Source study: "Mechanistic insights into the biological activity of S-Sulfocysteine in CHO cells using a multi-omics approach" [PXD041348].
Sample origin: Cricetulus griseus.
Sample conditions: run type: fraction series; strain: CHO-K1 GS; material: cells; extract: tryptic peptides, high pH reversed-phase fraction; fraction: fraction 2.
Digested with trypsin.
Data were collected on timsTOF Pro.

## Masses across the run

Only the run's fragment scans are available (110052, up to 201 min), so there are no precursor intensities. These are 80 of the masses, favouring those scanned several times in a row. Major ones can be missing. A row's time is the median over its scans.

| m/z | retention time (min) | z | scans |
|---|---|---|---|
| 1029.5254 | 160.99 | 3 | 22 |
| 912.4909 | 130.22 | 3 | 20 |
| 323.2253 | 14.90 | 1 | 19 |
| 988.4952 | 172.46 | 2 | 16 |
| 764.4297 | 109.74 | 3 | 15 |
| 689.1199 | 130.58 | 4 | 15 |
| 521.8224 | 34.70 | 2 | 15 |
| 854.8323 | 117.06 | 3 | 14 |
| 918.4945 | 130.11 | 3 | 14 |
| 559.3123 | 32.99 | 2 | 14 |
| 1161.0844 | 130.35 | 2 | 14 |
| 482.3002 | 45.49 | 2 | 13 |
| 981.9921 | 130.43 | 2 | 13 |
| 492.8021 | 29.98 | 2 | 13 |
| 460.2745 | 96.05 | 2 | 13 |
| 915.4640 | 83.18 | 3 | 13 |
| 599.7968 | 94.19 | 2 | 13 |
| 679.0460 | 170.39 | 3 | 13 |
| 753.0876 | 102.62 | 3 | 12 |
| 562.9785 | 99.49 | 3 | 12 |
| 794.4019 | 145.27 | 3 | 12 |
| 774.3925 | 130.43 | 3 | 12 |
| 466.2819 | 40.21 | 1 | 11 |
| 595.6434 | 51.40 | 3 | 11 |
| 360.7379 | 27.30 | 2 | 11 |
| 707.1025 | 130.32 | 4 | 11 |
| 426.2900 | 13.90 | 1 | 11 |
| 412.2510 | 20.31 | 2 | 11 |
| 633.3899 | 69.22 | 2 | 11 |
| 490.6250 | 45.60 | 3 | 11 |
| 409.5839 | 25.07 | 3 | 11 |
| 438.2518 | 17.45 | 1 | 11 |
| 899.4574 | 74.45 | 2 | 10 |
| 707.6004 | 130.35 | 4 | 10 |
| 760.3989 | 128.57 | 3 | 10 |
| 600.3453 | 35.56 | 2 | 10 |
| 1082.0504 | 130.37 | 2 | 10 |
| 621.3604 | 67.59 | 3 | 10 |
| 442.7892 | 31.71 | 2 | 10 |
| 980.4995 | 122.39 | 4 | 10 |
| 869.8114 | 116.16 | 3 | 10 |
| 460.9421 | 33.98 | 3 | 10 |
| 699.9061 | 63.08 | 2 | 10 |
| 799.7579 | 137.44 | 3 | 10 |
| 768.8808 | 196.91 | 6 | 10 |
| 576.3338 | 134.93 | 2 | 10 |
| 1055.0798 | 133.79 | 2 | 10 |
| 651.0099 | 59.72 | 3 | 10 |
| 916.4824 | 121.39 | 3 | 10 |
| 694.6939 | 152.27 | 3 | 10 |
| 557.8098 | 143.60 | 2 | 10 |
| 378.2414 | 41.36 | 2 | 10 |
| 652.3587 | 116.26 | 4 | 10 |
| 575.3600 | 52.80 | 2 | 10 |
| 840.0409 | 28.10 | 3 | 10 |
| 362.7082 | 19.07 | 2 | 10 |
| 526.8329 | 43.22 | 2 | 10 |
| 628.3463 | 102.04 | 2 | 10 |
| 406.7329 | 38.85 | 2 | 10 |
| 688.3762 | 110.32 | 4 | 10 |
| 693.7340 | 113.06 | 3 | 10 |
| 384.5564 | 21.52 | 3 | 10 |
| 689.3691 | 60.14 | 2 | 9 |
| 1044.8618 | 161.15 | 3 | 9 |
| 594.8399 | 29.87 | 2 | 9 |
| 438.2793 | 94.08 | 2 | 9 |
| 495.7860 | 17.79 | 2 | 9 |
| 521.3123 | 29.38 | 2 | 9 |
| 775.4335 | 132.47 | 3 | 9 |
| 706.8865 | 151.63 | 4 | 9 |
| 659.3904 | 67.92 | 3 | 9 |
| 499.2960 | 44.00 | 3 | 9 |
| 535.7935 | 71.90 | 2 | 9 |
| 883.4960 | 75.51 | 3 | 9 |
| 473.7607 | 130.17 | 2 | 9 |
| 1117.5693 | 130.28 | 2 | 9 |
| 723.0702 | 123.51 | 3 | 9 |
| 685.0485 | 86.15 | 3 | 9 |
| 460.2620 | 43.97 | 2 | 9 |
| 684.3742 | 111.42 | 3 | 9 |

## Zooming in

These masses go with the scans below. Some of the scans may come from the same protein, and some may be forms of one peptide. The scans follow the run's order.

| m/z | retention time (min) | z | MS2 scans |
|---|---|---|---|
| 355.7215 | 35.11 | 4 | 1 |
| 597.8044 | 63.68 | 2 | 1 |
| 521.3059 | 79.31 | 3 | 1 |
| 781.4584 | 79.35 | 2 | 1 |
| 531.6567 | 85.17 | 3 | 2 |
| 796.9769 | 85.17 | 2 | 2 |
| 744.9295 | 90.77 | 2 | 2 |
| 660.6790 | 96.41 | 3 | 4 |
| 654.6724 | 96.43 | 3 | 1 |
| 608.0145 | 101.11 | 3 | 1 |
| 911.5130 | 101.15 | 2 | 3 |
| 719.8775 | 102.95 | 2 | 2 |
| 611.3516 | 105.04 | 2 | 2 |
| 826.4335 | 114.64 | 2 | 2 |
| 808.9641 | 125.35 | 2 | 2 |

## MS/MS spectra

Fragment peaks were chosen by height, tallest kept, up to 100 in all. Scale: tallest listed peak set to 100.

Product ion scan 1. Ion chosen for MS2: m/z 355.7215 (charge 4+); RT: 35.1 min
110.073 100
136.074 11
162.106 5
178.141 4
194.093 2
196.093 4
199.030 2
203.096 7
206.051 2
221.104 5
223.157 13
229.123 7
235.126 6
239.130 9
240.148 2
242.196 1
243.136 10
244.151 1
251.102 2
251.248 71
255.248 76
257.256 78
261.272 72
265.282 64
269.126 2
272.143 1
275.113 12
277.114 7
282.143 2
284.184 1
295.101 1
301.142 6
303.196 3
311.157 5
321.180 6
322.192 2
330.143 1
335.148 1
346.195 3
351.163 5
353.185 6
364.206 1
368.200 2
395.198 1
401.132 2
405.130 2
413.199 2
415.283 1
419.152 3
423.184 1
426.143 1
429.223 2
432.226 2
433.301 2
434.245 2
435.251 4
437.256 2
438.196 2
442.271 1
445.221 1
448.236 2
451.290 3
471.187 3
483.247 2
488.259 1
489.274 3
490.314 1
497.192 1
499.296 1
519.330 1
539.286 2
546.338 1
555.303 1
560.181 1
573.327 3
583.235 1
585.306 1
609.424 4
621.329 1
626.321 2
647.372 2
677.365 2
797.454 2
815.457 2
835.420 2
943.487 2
Peak labels: none made
Proposed peptide: none found

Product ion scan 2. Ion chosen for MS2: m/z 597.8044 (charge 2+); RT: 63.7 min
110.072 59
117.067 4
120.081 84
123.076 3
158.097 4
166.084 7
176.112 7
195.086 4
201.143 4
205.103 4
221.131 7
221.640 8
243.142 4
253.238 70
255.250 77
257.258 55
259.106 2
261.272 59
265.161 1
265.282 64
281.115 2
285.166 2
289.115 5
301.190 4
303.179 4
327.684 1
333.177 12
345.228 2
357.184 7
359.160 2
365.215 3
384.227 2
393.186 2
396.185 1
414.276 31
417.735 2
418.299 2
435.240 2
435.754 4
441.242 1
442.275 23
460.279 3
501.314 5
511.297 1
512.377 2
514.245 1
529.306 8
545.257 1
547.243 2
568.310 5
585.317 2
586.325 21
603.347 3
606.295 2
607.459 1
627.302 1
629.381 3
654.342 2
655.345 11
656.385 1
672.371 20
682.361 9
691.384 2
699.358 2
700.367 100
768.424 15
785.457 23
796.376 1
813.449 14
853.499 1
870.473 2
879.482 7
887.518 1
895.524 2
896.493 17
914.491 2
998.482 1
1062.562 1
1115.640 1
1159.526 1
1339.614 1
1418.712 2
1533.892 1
Peak labels: 700.367 [b4], 120.081 [imm. F], 110.072 [imm. H], 414.276 [a1], 785.457 [a5], 442.275 [b1], 586.325 [b3], 672.371 [a4], 896.493 [b6-18], 813.449 [b5], 682.361 [b4-18], 529.306 [b2], 501.314 [a2], 568.310 [b3-18], 914.491 [b6], 281.115 [y2], 511.297 [b2-18]
Proposed peptide: [TMTpro]-HSGNITFD
Chance of being right: 0.98

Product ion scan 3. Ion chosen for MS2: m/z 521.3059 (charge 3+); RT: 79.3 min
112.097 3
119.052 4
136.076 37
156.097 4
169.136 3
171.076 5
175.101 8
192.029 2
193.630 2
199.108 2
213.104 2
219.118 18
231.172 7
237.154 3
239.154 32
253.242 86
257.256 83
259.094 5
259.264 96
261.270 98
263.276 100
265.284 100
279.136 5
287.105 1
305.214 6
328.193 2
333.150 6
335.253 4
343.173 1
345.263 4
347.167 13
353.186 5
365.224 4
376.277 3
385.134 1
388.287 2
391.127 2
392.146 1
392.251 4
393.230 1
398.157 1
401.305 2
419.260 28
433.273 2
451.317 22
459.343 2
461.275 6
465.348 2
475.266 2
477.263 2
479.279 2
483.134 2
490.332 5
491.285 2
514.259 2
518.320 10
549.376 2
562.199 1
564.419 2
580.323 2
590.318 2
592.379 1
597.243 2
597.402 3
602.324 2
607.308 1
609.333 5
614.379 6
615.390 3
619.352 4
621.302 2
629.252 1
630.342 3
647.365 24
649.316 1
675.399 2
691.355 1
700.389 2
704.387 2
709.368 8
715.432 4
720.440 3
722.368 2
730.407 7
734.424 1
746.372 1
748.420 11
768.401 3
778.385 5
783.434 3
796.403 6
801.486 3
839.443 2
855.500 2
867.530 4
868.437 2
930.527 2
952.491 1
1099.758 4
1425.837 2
Peak labels: 136.076 [imm. Y], 419.260 [b1], 647.365 [b3], 451.317 [y1], 748.420 [b4], 518.320 [b2], 730.407 [b4-18], 305.214 [tag ion], 614.379 [y2], 490.332 [a2], 715.432 [y3], 630.342 [b3-17], 930.527 [b6-18]
Proposed peptide: [TMTpro]-NVETVTYK[TMTpro]
Chance of being right: 0.90

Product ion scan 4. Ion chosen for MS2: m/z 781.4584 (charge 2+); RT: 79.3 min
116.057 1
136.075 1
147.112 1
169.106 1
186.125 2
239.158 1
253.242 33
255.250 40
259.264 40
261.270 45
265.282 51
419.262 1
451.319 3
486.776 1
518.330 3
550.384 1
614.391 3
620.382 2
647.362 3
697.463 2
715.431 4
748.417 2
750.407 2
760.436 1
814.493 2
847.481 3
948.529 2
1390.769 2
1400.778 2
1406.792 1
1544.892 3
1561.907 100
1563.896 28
Same neutral mass as scan 3, in a different charge state and at about the same time. Shared peaks include scan 3's b1, b2, b3, b4, y1, y2 and y3.
Peak labels: 1561.907 [precursor], 715.431 [y3], 614.391 [y2], 847.481 [b5], 451.319 [y1], 518.330 [b2], 647.362 [b3], 748.417 [b4], 948.529 [b6], 814.493 [y4], 419.262 [b1], 136.075 [imm. Y]
Proposed peptide: [TMTpro]-NVETVTYK[TMTpro]
Chance of being right: 0.90

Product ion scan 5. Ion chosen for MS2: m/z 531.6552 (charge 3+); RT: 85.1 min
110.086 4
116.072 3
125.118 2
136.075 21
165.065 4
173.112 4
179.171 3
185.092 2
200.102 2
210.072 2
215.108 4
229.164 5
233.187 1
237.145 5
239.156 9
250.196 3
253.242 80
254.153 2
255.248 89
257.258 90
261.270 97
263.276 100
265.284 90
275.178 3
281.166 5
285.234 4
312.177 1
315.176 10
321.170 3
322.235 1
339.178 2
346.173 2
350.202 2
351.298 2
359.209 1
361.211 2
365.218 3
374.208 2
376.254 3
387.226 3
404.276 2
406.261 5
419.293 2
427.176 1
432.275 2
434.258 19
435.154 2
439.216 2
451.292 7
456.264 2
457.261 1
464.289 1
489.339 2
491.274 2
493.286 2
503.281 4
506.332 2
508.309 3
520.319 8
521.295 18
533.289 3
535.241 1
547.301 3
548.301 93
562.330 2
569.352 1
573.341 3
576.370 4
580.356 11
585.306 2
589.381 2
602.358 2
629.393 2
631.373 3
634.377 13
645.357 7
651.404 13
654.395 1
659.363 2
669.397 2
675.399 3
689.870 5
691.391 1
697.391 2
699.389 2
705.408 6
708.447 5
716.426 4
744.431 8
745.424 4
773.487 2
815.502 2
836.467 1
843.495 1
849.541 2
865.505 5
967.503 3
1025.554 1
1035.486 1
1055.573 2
Peak labels: 548.301 [b2], 434.258 [b1], 634.377 [y3-17], 651.404 [y3], 744.431 [b4], 645.357 [b3], 406.261 [a1], 716.426 [a4], 849.541 [y5], 815.502 [a5], 843.495 [b5]
Proposed peptide: [TMTpro]-ENPVVVAEK[TMTpro]
Chance of being right: 0.99

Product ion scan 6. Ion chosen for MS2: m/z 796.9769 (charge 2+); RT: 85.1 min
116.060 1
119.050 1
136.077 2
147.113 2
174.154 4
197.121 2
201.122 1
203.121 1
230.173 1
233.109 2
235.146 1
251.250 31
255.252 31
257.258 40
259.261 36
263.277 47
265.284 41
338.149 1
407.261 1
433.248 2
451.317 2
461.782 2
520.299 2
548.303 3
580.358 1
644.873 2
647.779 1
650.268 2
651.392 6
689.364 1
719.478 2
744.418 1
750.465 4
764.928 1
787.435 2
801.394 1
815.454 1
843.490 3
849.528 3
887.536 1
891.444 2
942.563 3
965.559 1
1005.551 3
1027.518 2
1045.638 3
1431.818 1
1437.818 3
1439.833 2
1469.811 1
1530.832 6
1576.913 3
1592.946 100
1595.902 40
The same neutral mass as scan 5, in a different charge state and at about the same time. Recurring here: that scan's b2, b4, b5, y3 and y5.
Peak labels: 1592.946 [precursor], 651.392 [y3], 750.465 [y4], 548.303 [b2], 843.490 [b5], 1045.638 [y7], 942.563 [b6], 849.528 [y5], 520.299 [a2], 451.317 [y1], 744.418 [b4], 580.358 [y2]
Proposed peptide: [TMTpro]-ENPVVVAEK[TMTpro]
Chance of being right: 0.90

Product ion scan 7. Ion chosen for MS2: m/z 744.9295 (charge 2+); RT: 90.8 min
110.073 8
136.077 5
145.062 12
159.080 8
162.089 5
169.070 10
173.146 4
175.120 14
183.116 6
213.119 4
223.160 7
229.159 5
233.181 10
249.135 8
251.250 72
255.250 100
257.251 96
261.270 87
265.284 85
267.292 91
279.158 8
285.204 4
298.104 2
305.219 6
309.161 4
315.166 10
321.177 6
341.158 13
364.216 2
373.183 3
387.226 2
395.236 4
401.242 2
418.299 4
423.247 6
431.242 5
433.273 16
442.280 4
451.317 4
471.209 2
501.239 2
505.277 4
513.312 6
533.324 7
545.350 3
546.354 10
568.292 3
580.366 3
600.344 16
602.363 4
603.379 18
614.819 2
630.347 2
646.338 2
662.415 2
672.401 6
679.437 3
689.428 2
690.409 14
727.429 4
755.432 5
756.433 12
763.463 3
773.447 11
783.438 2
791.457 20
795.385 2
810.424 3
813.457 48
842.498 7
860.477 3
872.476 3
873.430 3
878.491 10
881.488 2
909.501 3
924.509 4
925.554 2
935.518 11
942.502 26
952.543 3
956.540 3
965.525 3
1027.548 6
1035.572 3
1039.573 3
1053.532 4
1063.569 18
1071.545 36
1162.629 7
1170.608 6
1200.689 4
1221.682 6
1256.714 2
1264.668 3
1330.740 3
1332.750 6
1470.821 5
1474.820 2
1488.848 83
Peak labels: 1488.848 [precursor], 1071.545 [y6], 533.324 [b2], 842.498 [y4], 136.077 [imm. Y], 418.299 [b1], 451.317 [y1], 580.366 [y2], 679.437 [y3], 956.540 [y5], 909.501 [b5], 810.424 [b4], 662.415 [y3-17], 630.347 [b3-17]
Proposed peptide: [TMTpro]-IDNYVEK[TMTpro]
Chance of being right: 0.90
Likely also present: [TMTpro]-QLGSTSGQVEEGGVSAGLPR (3+, m/z 745.06): 175.120 [y1], 442.280 [y4], 513.312 [y5], 546.354 [b2], 600.344 [y6], 603.379 [b3], 690.409 [b4], 756.433 [y8], 791.457 [b5], 813.457 [y9], 878.491 [b6], 935.518 [b7], 942.502 [y10], 1063.569 [b8], 1170.608 [y12]

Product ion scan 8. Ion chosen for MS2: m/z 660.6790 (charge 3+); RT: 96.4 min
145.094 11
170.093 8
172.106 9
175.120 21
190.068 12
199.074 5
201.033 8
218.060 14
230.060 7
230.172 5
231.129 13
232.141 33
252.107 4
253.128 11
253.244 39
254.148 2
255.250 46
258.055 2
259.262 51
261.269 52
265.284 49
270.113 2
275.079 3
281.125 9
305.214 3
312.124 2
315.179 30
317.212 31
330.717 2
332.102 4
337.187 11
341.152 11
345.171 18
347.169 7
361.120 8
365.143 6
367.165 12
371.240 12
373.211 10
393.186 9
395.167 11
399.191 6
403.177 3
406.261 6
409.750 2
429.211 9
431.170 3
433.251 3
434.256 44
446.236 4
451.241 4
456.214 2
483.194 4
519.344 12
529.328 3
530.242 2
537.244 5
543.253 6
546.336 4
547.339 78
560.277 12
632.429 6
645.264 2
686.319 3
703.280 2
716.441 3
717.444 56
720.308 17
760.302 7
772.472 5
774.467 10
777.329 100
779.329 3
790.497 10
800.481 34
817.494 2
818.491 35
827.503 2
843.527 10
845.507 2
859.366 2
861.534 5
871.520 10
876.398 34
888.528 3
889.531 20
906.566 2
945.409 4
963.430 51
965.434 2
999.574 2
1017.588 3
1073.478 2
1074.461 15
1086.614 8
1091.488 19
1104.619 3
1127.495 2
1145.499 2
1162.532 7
Peak labels: 777.329 [y7], 547.339 [b2], 717.444 [b4], 963.430 [y9], 434.256 [b1], 818.491 [b5], 876.398 [y8], 800.481 [b5-18], 232.141 [y2], 175.120 [y1], 889.531 [b6], 1091.488 [y10], 720.308 [y6], 1074.461 [y10-17], 218.060 [internal-GC[Carbamidomethyl]], 519.344 [a2], 560.277 [y5], 871.520 [b6-18], 790.497 [a5], 429.211 [y4-17], 1086.614 [b8-18], 1162.532 [y11], 347.169 [y3], 760.302 [y7-17], 406.261 [a1], 632.429 [a3], 543.253 [y5-17], 537.244 [y10-18^2], 861.534 [a6], 446.236 [y4], 332.102 [internal-GC[Carbamidomethyl]N], 431.170 [internal-VGC[Carbamidomethyl]N], 1017.588 [b7], 1104.619 [b8], 275.079 [internal-C[Carbamidomethyl]N], 529.328 [b2-18], 305.214 [tag ion], 1073.478 [y10-18], 1145.499 [y11-17], 999.574 [b7-18], 703.280 [y6-17], 859.366 [y8-17]
Proposed peptide: [TMTpro]-EILGTAQSVGC[Carbamidomethyl]NVDGR
Chance of being right: 0.99

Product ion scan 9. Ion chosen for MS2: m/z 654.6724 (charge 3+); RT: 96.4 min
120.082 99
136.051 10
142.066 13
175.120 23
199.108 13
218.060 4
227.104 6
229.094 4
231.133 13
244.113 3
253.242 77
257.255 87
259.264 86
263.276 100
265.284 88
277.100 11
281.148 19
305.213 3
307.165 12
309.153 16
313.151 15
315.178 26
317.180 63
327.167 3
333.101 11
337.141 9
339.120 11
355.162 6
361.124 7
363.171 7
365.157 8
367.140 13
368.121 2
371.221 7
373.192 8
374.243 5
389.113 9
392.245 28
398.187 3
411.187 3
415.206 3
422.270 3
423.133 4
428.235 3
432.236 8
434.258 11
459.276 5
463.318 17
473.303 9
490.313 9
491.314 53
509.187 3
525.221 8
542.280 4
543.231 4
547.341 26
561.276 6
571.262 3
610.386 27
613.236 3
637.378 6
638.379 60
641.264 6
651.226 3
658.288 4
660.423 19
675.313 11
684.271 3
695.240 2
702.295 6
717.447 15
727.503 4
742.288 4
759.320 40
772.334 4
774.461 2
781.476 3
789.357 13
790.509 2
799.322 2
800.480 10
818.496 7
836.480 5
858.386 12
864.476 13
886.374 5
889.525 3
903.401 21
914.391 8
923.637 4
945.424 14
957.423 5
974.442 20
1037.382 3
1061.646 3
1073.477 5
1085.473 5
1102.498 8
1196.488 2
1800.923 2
Peak labels: 759.320 [y7], 547.341 [b2], 175.120 [y1], 660.423 [b3], 717.447 [b4], 945.424 [y9], 858.386 [y8], 434.258 [b1], 800.480 [b5-18], 818.496 [b5], 702.295 [y6], 1073.477 [y10], 742.288 [y7-17], 889.525 [b6], 305.213 [tag ion]
Proposed peptide: [TMTpro]-EILGTAQSVGC[Carbamidomethyl]NVD[Dehydrated]GR
Chance of being right: 0.35

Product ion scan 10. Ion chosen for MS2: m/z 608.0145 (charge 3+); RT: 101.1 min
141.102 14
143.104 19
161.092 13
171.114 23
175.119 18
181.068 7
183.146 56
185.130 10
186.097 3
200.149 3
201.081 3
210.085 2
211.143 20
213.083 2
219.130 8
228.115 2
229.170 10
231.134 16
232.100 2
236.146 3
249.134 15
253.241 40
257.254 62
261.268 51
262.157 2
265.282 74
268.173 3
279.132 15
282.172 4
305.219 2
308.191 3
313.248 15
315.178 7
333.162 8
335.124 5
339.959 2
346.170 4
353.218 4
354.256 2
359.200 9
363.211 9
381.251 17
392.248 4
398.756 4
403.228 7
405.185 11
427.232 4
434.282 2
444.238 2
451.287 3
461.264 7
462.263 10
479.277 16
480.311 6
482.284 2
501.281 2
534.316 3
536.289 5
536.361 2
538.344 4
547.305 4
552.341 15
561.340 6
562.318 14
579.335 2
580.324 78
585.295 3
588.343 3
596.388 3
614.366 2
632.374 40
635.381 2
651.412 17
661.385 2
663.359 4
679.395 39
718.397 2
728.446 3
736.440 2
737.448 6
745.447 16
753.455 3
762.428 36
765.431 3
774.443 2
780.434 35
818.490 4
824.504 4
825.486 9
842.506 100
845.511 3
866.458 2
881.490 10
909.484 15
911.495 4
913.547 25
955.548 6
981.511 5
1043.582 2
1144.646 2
Peak labels: 842.506 [y8], 580.324 [b3], 632.374 [y6], 679.395 [b4], 762.428 [b5-18], 780.434 [b5], 913.547 [y9], 171.114 [internal-AV], 211.143 [internal-PI], 175.119 [y1], 381.251 [internal-PIAV], 479.277 [b2], 745.447 [y7], 909.484 [b6], 552.341 [a3], 562.318 [b3-18], 462.263 [y4], 881.490 [a6], 185.130 [internal-IA], 825.486 [y8-17], 461.264 [b2-18], 561.340 [y5], 346.170 [y3-17], 392.248 [b1], 353.218 [internal-APIA], 824.504 [y8-18], 451.287 [a2], 614.366 [y6-18], 661.385 [b4-18]
Proposed peptide: [TMTpro]-SSTVTEAPIAVVTSR
Chance of being right: 0.99

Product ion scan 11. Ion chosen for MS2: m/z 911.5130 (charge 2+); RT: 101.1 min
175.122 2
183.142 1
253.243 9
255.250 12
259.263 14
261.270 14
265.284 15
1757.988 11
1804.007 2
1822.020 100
Peak labels: 1822.020 [precursor], 175.122 [y1]
Proposed peptide: [TMTpro]-SSTVTEAPIAVVTSR
Chance of being right: 0.60

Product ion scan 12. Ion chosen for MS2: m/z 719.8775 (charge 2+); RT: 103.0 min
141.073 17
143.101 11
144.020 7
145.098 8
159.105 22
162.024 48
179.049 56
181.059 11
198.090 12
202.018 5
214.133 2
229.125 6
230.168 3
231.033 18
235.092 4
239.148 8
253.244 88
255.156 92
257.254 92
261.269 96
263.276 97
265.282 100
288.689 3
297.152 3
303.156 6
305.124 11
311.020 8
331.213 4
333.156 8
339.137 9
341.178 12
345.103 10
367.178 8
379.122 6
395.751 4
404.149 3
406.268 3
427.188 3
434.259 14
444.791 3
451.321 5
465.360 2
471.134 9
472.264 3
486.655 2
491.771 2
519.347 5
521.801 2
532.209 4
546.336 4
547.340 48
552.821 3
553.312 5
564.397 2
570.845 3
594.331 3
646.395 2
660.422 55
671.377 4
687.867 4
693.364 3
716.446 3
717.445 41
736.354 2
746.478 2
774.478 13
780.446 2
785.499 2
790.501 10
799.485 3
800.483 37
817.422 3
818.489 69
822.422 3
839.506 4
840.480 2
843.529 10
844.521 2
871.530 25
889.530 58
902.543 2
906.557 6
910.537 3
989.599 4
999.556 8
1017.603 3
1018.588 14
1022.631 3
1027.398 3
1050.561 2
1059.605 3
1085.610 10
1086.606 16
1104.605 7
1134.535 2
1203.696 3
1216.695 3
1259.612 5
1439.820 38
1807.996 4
Against scan 8, this peptide measures about 541.27 Da lighter. Shared peaks include scan 8's b1, b2, b4, b5, b6, b7 and b8.
Peak labels: 818.489 [b5], 889.530 [b6], 179.049 [y1], 660.422 [b3], 547.340 [b2], 717.445 [b4], 800.483 [b5-18], 871.530 [b6-18], 1086.606 [b8-18], 434.259 [b1], 790.501 [a5], 1104.605 [b8], 519.347 [a2], 989.599 [a7], 532.209 [y5-18], 1017.603 [b7], 1203.696 [b9], 406.268 [a1]
Proposed peptide: [TMTpro]-EILGTAQSVGC[Carbamidomethyl]
Chance of being right: 0.99

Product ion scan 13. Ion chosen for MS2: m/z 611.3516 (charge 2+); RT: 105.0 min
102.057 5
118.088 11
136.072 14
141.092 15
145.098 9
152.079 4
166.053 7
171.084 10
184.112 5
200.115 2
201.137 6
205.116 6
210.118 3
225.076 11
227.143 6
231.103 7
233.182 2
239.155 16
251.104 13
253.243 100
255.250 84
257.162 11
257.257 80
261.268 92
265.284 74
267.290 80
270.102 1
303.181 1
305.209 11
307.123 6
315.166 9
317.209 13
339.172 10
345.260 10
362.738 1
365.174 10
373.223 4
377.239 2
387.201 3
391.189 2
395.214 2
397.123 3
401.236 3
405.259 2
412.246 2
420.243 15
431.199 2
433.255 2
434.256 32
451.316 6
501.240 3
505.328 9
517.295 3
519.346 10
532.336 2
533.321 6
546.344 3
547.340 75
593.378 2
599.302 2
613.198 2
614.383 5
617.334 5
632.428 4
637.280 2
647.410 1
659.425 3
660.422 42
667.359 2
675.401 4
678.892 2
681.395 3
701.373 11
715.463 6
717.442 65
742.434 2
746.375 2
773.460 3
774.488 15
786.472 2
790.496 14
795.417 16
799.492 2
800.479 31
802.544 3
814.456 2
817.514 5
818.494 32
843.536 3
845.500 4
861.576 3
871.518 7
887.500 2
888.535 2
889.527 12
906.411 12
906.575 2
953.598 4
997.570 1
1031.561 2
Relative to scan 12, the neutral mass is about 217.05 Da lighter. Recurring here: that scan's b1, b2, b3, b4, b5 and b6.
Peak labels: 547.340 [b2], 717.442 [b4], 660.422 [b3], 434.256 [b1], 818.494 [b5], 800.479 [b5-18], 790.496 [a5], 889.527 [b6], 118.088 [y1], 519.346 [a2], 315.166 [y3-18], 871.518 [b6-18], 205.116 [y2], 632.428 [a3]
Proposed peptide: [TMTpro]-EILGTAQSV
Chance of being right: 0.99

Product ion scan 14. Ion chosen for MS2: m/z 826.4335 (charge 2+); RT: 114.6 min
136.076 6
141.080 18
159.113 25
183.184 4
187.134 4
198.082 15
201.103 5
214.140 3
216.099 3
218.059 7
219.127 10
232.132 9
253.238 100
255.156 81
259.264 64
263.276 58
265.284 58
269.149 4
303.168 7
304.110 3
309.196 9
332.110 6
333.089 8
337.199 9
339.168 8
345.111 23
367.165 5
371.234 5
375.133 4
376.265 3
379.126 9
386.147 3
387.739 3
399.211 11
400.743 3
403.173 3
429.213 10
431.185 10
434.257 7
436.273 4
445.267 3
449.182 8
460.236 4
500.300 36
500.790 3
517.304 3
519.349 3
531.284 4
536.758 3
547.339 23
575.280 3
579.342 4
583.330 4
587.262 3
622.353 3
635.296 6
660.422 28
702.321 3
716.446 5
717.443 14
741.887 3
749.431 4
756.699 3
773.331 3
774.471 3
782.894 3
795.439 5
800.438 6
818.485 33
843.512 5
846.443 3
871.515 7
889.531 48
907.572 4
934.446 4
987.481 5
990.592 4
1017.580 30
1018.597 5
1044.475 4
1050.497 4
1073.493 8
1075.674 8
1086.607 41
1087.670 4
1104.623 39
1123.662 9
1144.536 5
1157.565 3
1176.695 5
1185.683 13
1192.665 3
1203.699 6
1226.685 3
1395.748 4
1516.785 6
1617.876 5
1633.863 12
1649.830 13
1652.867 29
Against scan 12, the neutral mass is about 213.11 Da heavier. Shared peaks include that scan's b2, b3, b4, b5, b6, b7, b8 and b9.
Peak labels: 889.531 [b6], 1086.607 [b8-18], 1104.623 [b8], 818.485 [b5], 1017.580 [b7], 660.422 [b3], 547.339 [b2], 717.443 [b4], 1185.683 [b9-18], 232.132 [y2], 449.182 [y4], 434.257 [b1], 871.515 [b6-18], 1516.785 [b12-18], 1203.699 [b9], 375.133 [y3-17], 519.349 [a2]
Proposed peptide: [TMTpro]-EILGTAQSVGC[Carbamidomethyl]NV
Chance of being right: 0.99

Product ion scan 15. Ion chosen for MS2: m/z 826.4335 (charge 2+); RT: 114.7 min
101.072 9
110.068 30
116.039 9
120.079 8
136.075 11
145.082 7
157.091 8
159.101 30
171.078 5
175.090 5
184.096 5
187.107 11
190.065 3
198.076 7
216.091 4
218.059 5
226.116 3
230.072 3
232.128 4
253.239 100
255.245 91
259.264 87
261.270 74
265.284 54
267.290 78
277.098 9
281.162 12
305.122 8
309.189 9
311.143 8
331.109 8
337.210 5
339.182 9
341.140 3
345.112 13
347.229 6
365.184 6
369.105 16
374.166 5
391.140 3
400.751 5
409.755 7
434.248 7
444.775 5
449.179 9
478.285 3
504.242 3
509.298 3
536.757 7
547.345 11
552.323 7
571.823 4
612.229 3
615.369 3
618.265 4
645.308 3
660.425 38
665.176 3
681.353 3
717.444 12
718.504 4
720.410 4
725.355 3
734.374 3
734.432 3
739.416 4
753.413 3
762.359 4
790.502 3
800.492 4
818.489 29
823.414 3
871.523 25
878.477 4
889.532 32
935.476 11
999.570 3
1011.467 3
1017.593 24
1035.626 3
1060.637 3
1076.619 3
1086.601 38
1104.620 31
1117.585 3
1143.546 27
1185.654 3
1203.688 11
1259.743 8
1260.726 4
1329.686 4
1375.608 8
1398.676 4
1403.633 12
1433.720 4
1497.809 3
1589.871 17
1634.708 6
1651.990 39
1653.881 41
The same precursor as scan 14 and at about the same time. Recurring here: that scan's b4, b5, b6, b7, b8, b9, y2 and y4.
Peak labels: 660.425 [b3], 1086.601 [b8-18], 889.532 [b6], 1104.620 [b8], 818.489 [b5], 871.523 [b6-18], 1017.593 [b7], 717.444 [b4], 1203.688 [b9], 547.345 [b2], 449.179 [y4], 101.072 [imm. Q], 800.492 [b5-18], 618.265 [y6-17], 232.128 [y2], 1260.726 [b10], 1076.619 [a8], 999.570 [b7-18], 790.502 [a5]
Proposed peptide: [TMTpro]-EILGTAQSVGC[Carbamidomethyl]NV
Chance of being right: 0.99

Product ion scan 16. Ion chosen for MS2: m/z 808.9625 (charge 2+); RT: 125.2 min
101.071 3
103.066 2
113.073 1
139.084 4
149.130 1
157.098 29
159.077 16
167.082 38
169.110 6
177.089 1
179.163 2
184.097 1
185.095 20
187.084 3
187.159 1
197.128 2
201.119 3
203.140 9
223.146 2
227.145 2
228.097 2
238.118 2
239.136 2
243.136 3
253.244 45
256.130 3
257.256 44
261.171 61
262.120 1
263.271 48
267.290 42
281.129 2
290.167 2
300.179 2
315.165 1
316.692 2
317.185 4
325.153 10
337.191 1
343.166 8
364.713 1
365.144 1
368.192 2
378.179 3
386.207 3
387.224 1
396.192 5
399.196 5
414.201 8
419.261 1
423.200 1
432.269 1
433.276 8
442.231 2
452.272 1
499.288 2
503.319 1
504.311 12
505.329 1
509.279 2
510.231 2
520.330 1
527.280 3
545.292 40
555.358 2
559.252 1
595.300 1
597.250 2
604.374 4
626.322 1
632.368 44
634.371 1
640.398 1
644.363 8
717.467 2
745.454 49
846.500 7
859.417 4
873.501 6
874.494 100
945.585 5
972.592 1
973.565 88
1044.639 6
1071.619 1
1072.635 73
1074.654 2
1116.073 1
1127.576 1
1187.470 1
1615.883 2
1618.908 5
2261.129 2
Peak labels: 874.494 [b5], 973.565 [b6], 1072.635 [b7], 745.454 [b4], 632.368 [b3], 545.292 [y6], 159.077 [internal-SA], 504.311 [b2], 203.140 [y2], 414.201 [internal-PSASA], 644.363 [y7], 433.276 [b1], 846.500 [a5], 1044.639 [a7], 604.374 [a3], 527.280 [y6-18], 243.136 [internal-IE], 101.071 [imm. Q], 256.130 [internal-PSA], 290.167 [y3], 238.118 [internal-PSA-18], 442.231 [internal-AQIE], 197.128 [internal-VP]
Proposed peptide: [TMTpro]-QAQIEVVPSASAL
Chance of being right: 0.99

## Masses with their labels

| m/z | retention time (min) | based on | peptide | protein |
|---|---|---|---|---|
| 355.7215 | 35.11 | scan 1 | no label | - |
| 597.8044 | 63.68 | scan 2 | [TMTpro]-HSGNITFD | Rpl12 |
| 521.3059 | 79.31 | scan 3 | [TMTpro]-NVETVTYK[TMTpro] | Arf6 |
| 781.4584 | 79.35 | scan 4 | [TMTpro]-NVETVTYK[TMTpro] | Arf6 |
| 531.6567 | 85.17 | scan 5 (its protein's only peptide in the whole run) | [TMTpro]-ENPVVVAEK[TMTpro] | Zfand5 (rests on one peptide) |
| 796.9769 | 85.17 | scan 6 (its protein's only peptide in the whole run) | [TMTpro]-ENPVVVAEK[TMTpro] | Zfand5 (rests on one peptide) |
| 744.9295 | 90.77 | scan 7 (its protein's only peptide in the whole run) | [TMTpro]-IDNYVEK[TMTpro] | Zinc transporter ZIP8-like protein (A0A061IL00) (rests on one peptide) |
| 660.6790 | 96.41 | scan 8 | [TMTpro]-EILGTAQSVGC[Carbamidomethyl]NVDGR | Rpl12 |
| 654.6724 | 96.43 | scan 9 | [TMTpro]-EILGTAQSVGC[Carbamidomethyl]NVD[Dehydrated]GR (only a guess) | Rpl12, if the peptide is right |
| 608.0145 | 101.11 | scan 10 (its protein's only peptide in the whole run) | [TMTpro]-SSTVTEAPIAVVTSR | Nek9 (rests on one peptide) |
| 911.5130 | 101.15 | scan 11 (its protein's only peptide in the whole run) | [TMTpro]-SSTVTEAPIAVVTSR (uncertain) | Nek9, if the peptide is right (rests on one peptide) |
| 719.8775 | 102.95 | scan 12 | [TMTpro]-EILGTAQSVGC[Carbamidomethyl] | Rpl12 |
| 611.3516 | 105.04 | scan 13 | [TMTpro]-EILGTAQSV | Rpl12 |
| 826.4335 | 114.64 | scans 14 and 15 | [TMTpro]-EILGTAQSVGC[Carbamidomethyl]NV | Rpl12 |
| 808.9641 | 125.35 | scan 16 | [TMTpro]-QAQIEVVPSASAL | Rpl12 |

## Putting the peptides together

- Scans 2, 8, 12, 13, 14, 15 and 16: 6 peptides of Large ribosomal subunit protein uL11 (Rpl12, A0A8C2M6V3). These scans cover residues 68-80, 100-107 and 131-146 of its 172 residues. Scan 9 may belong here too.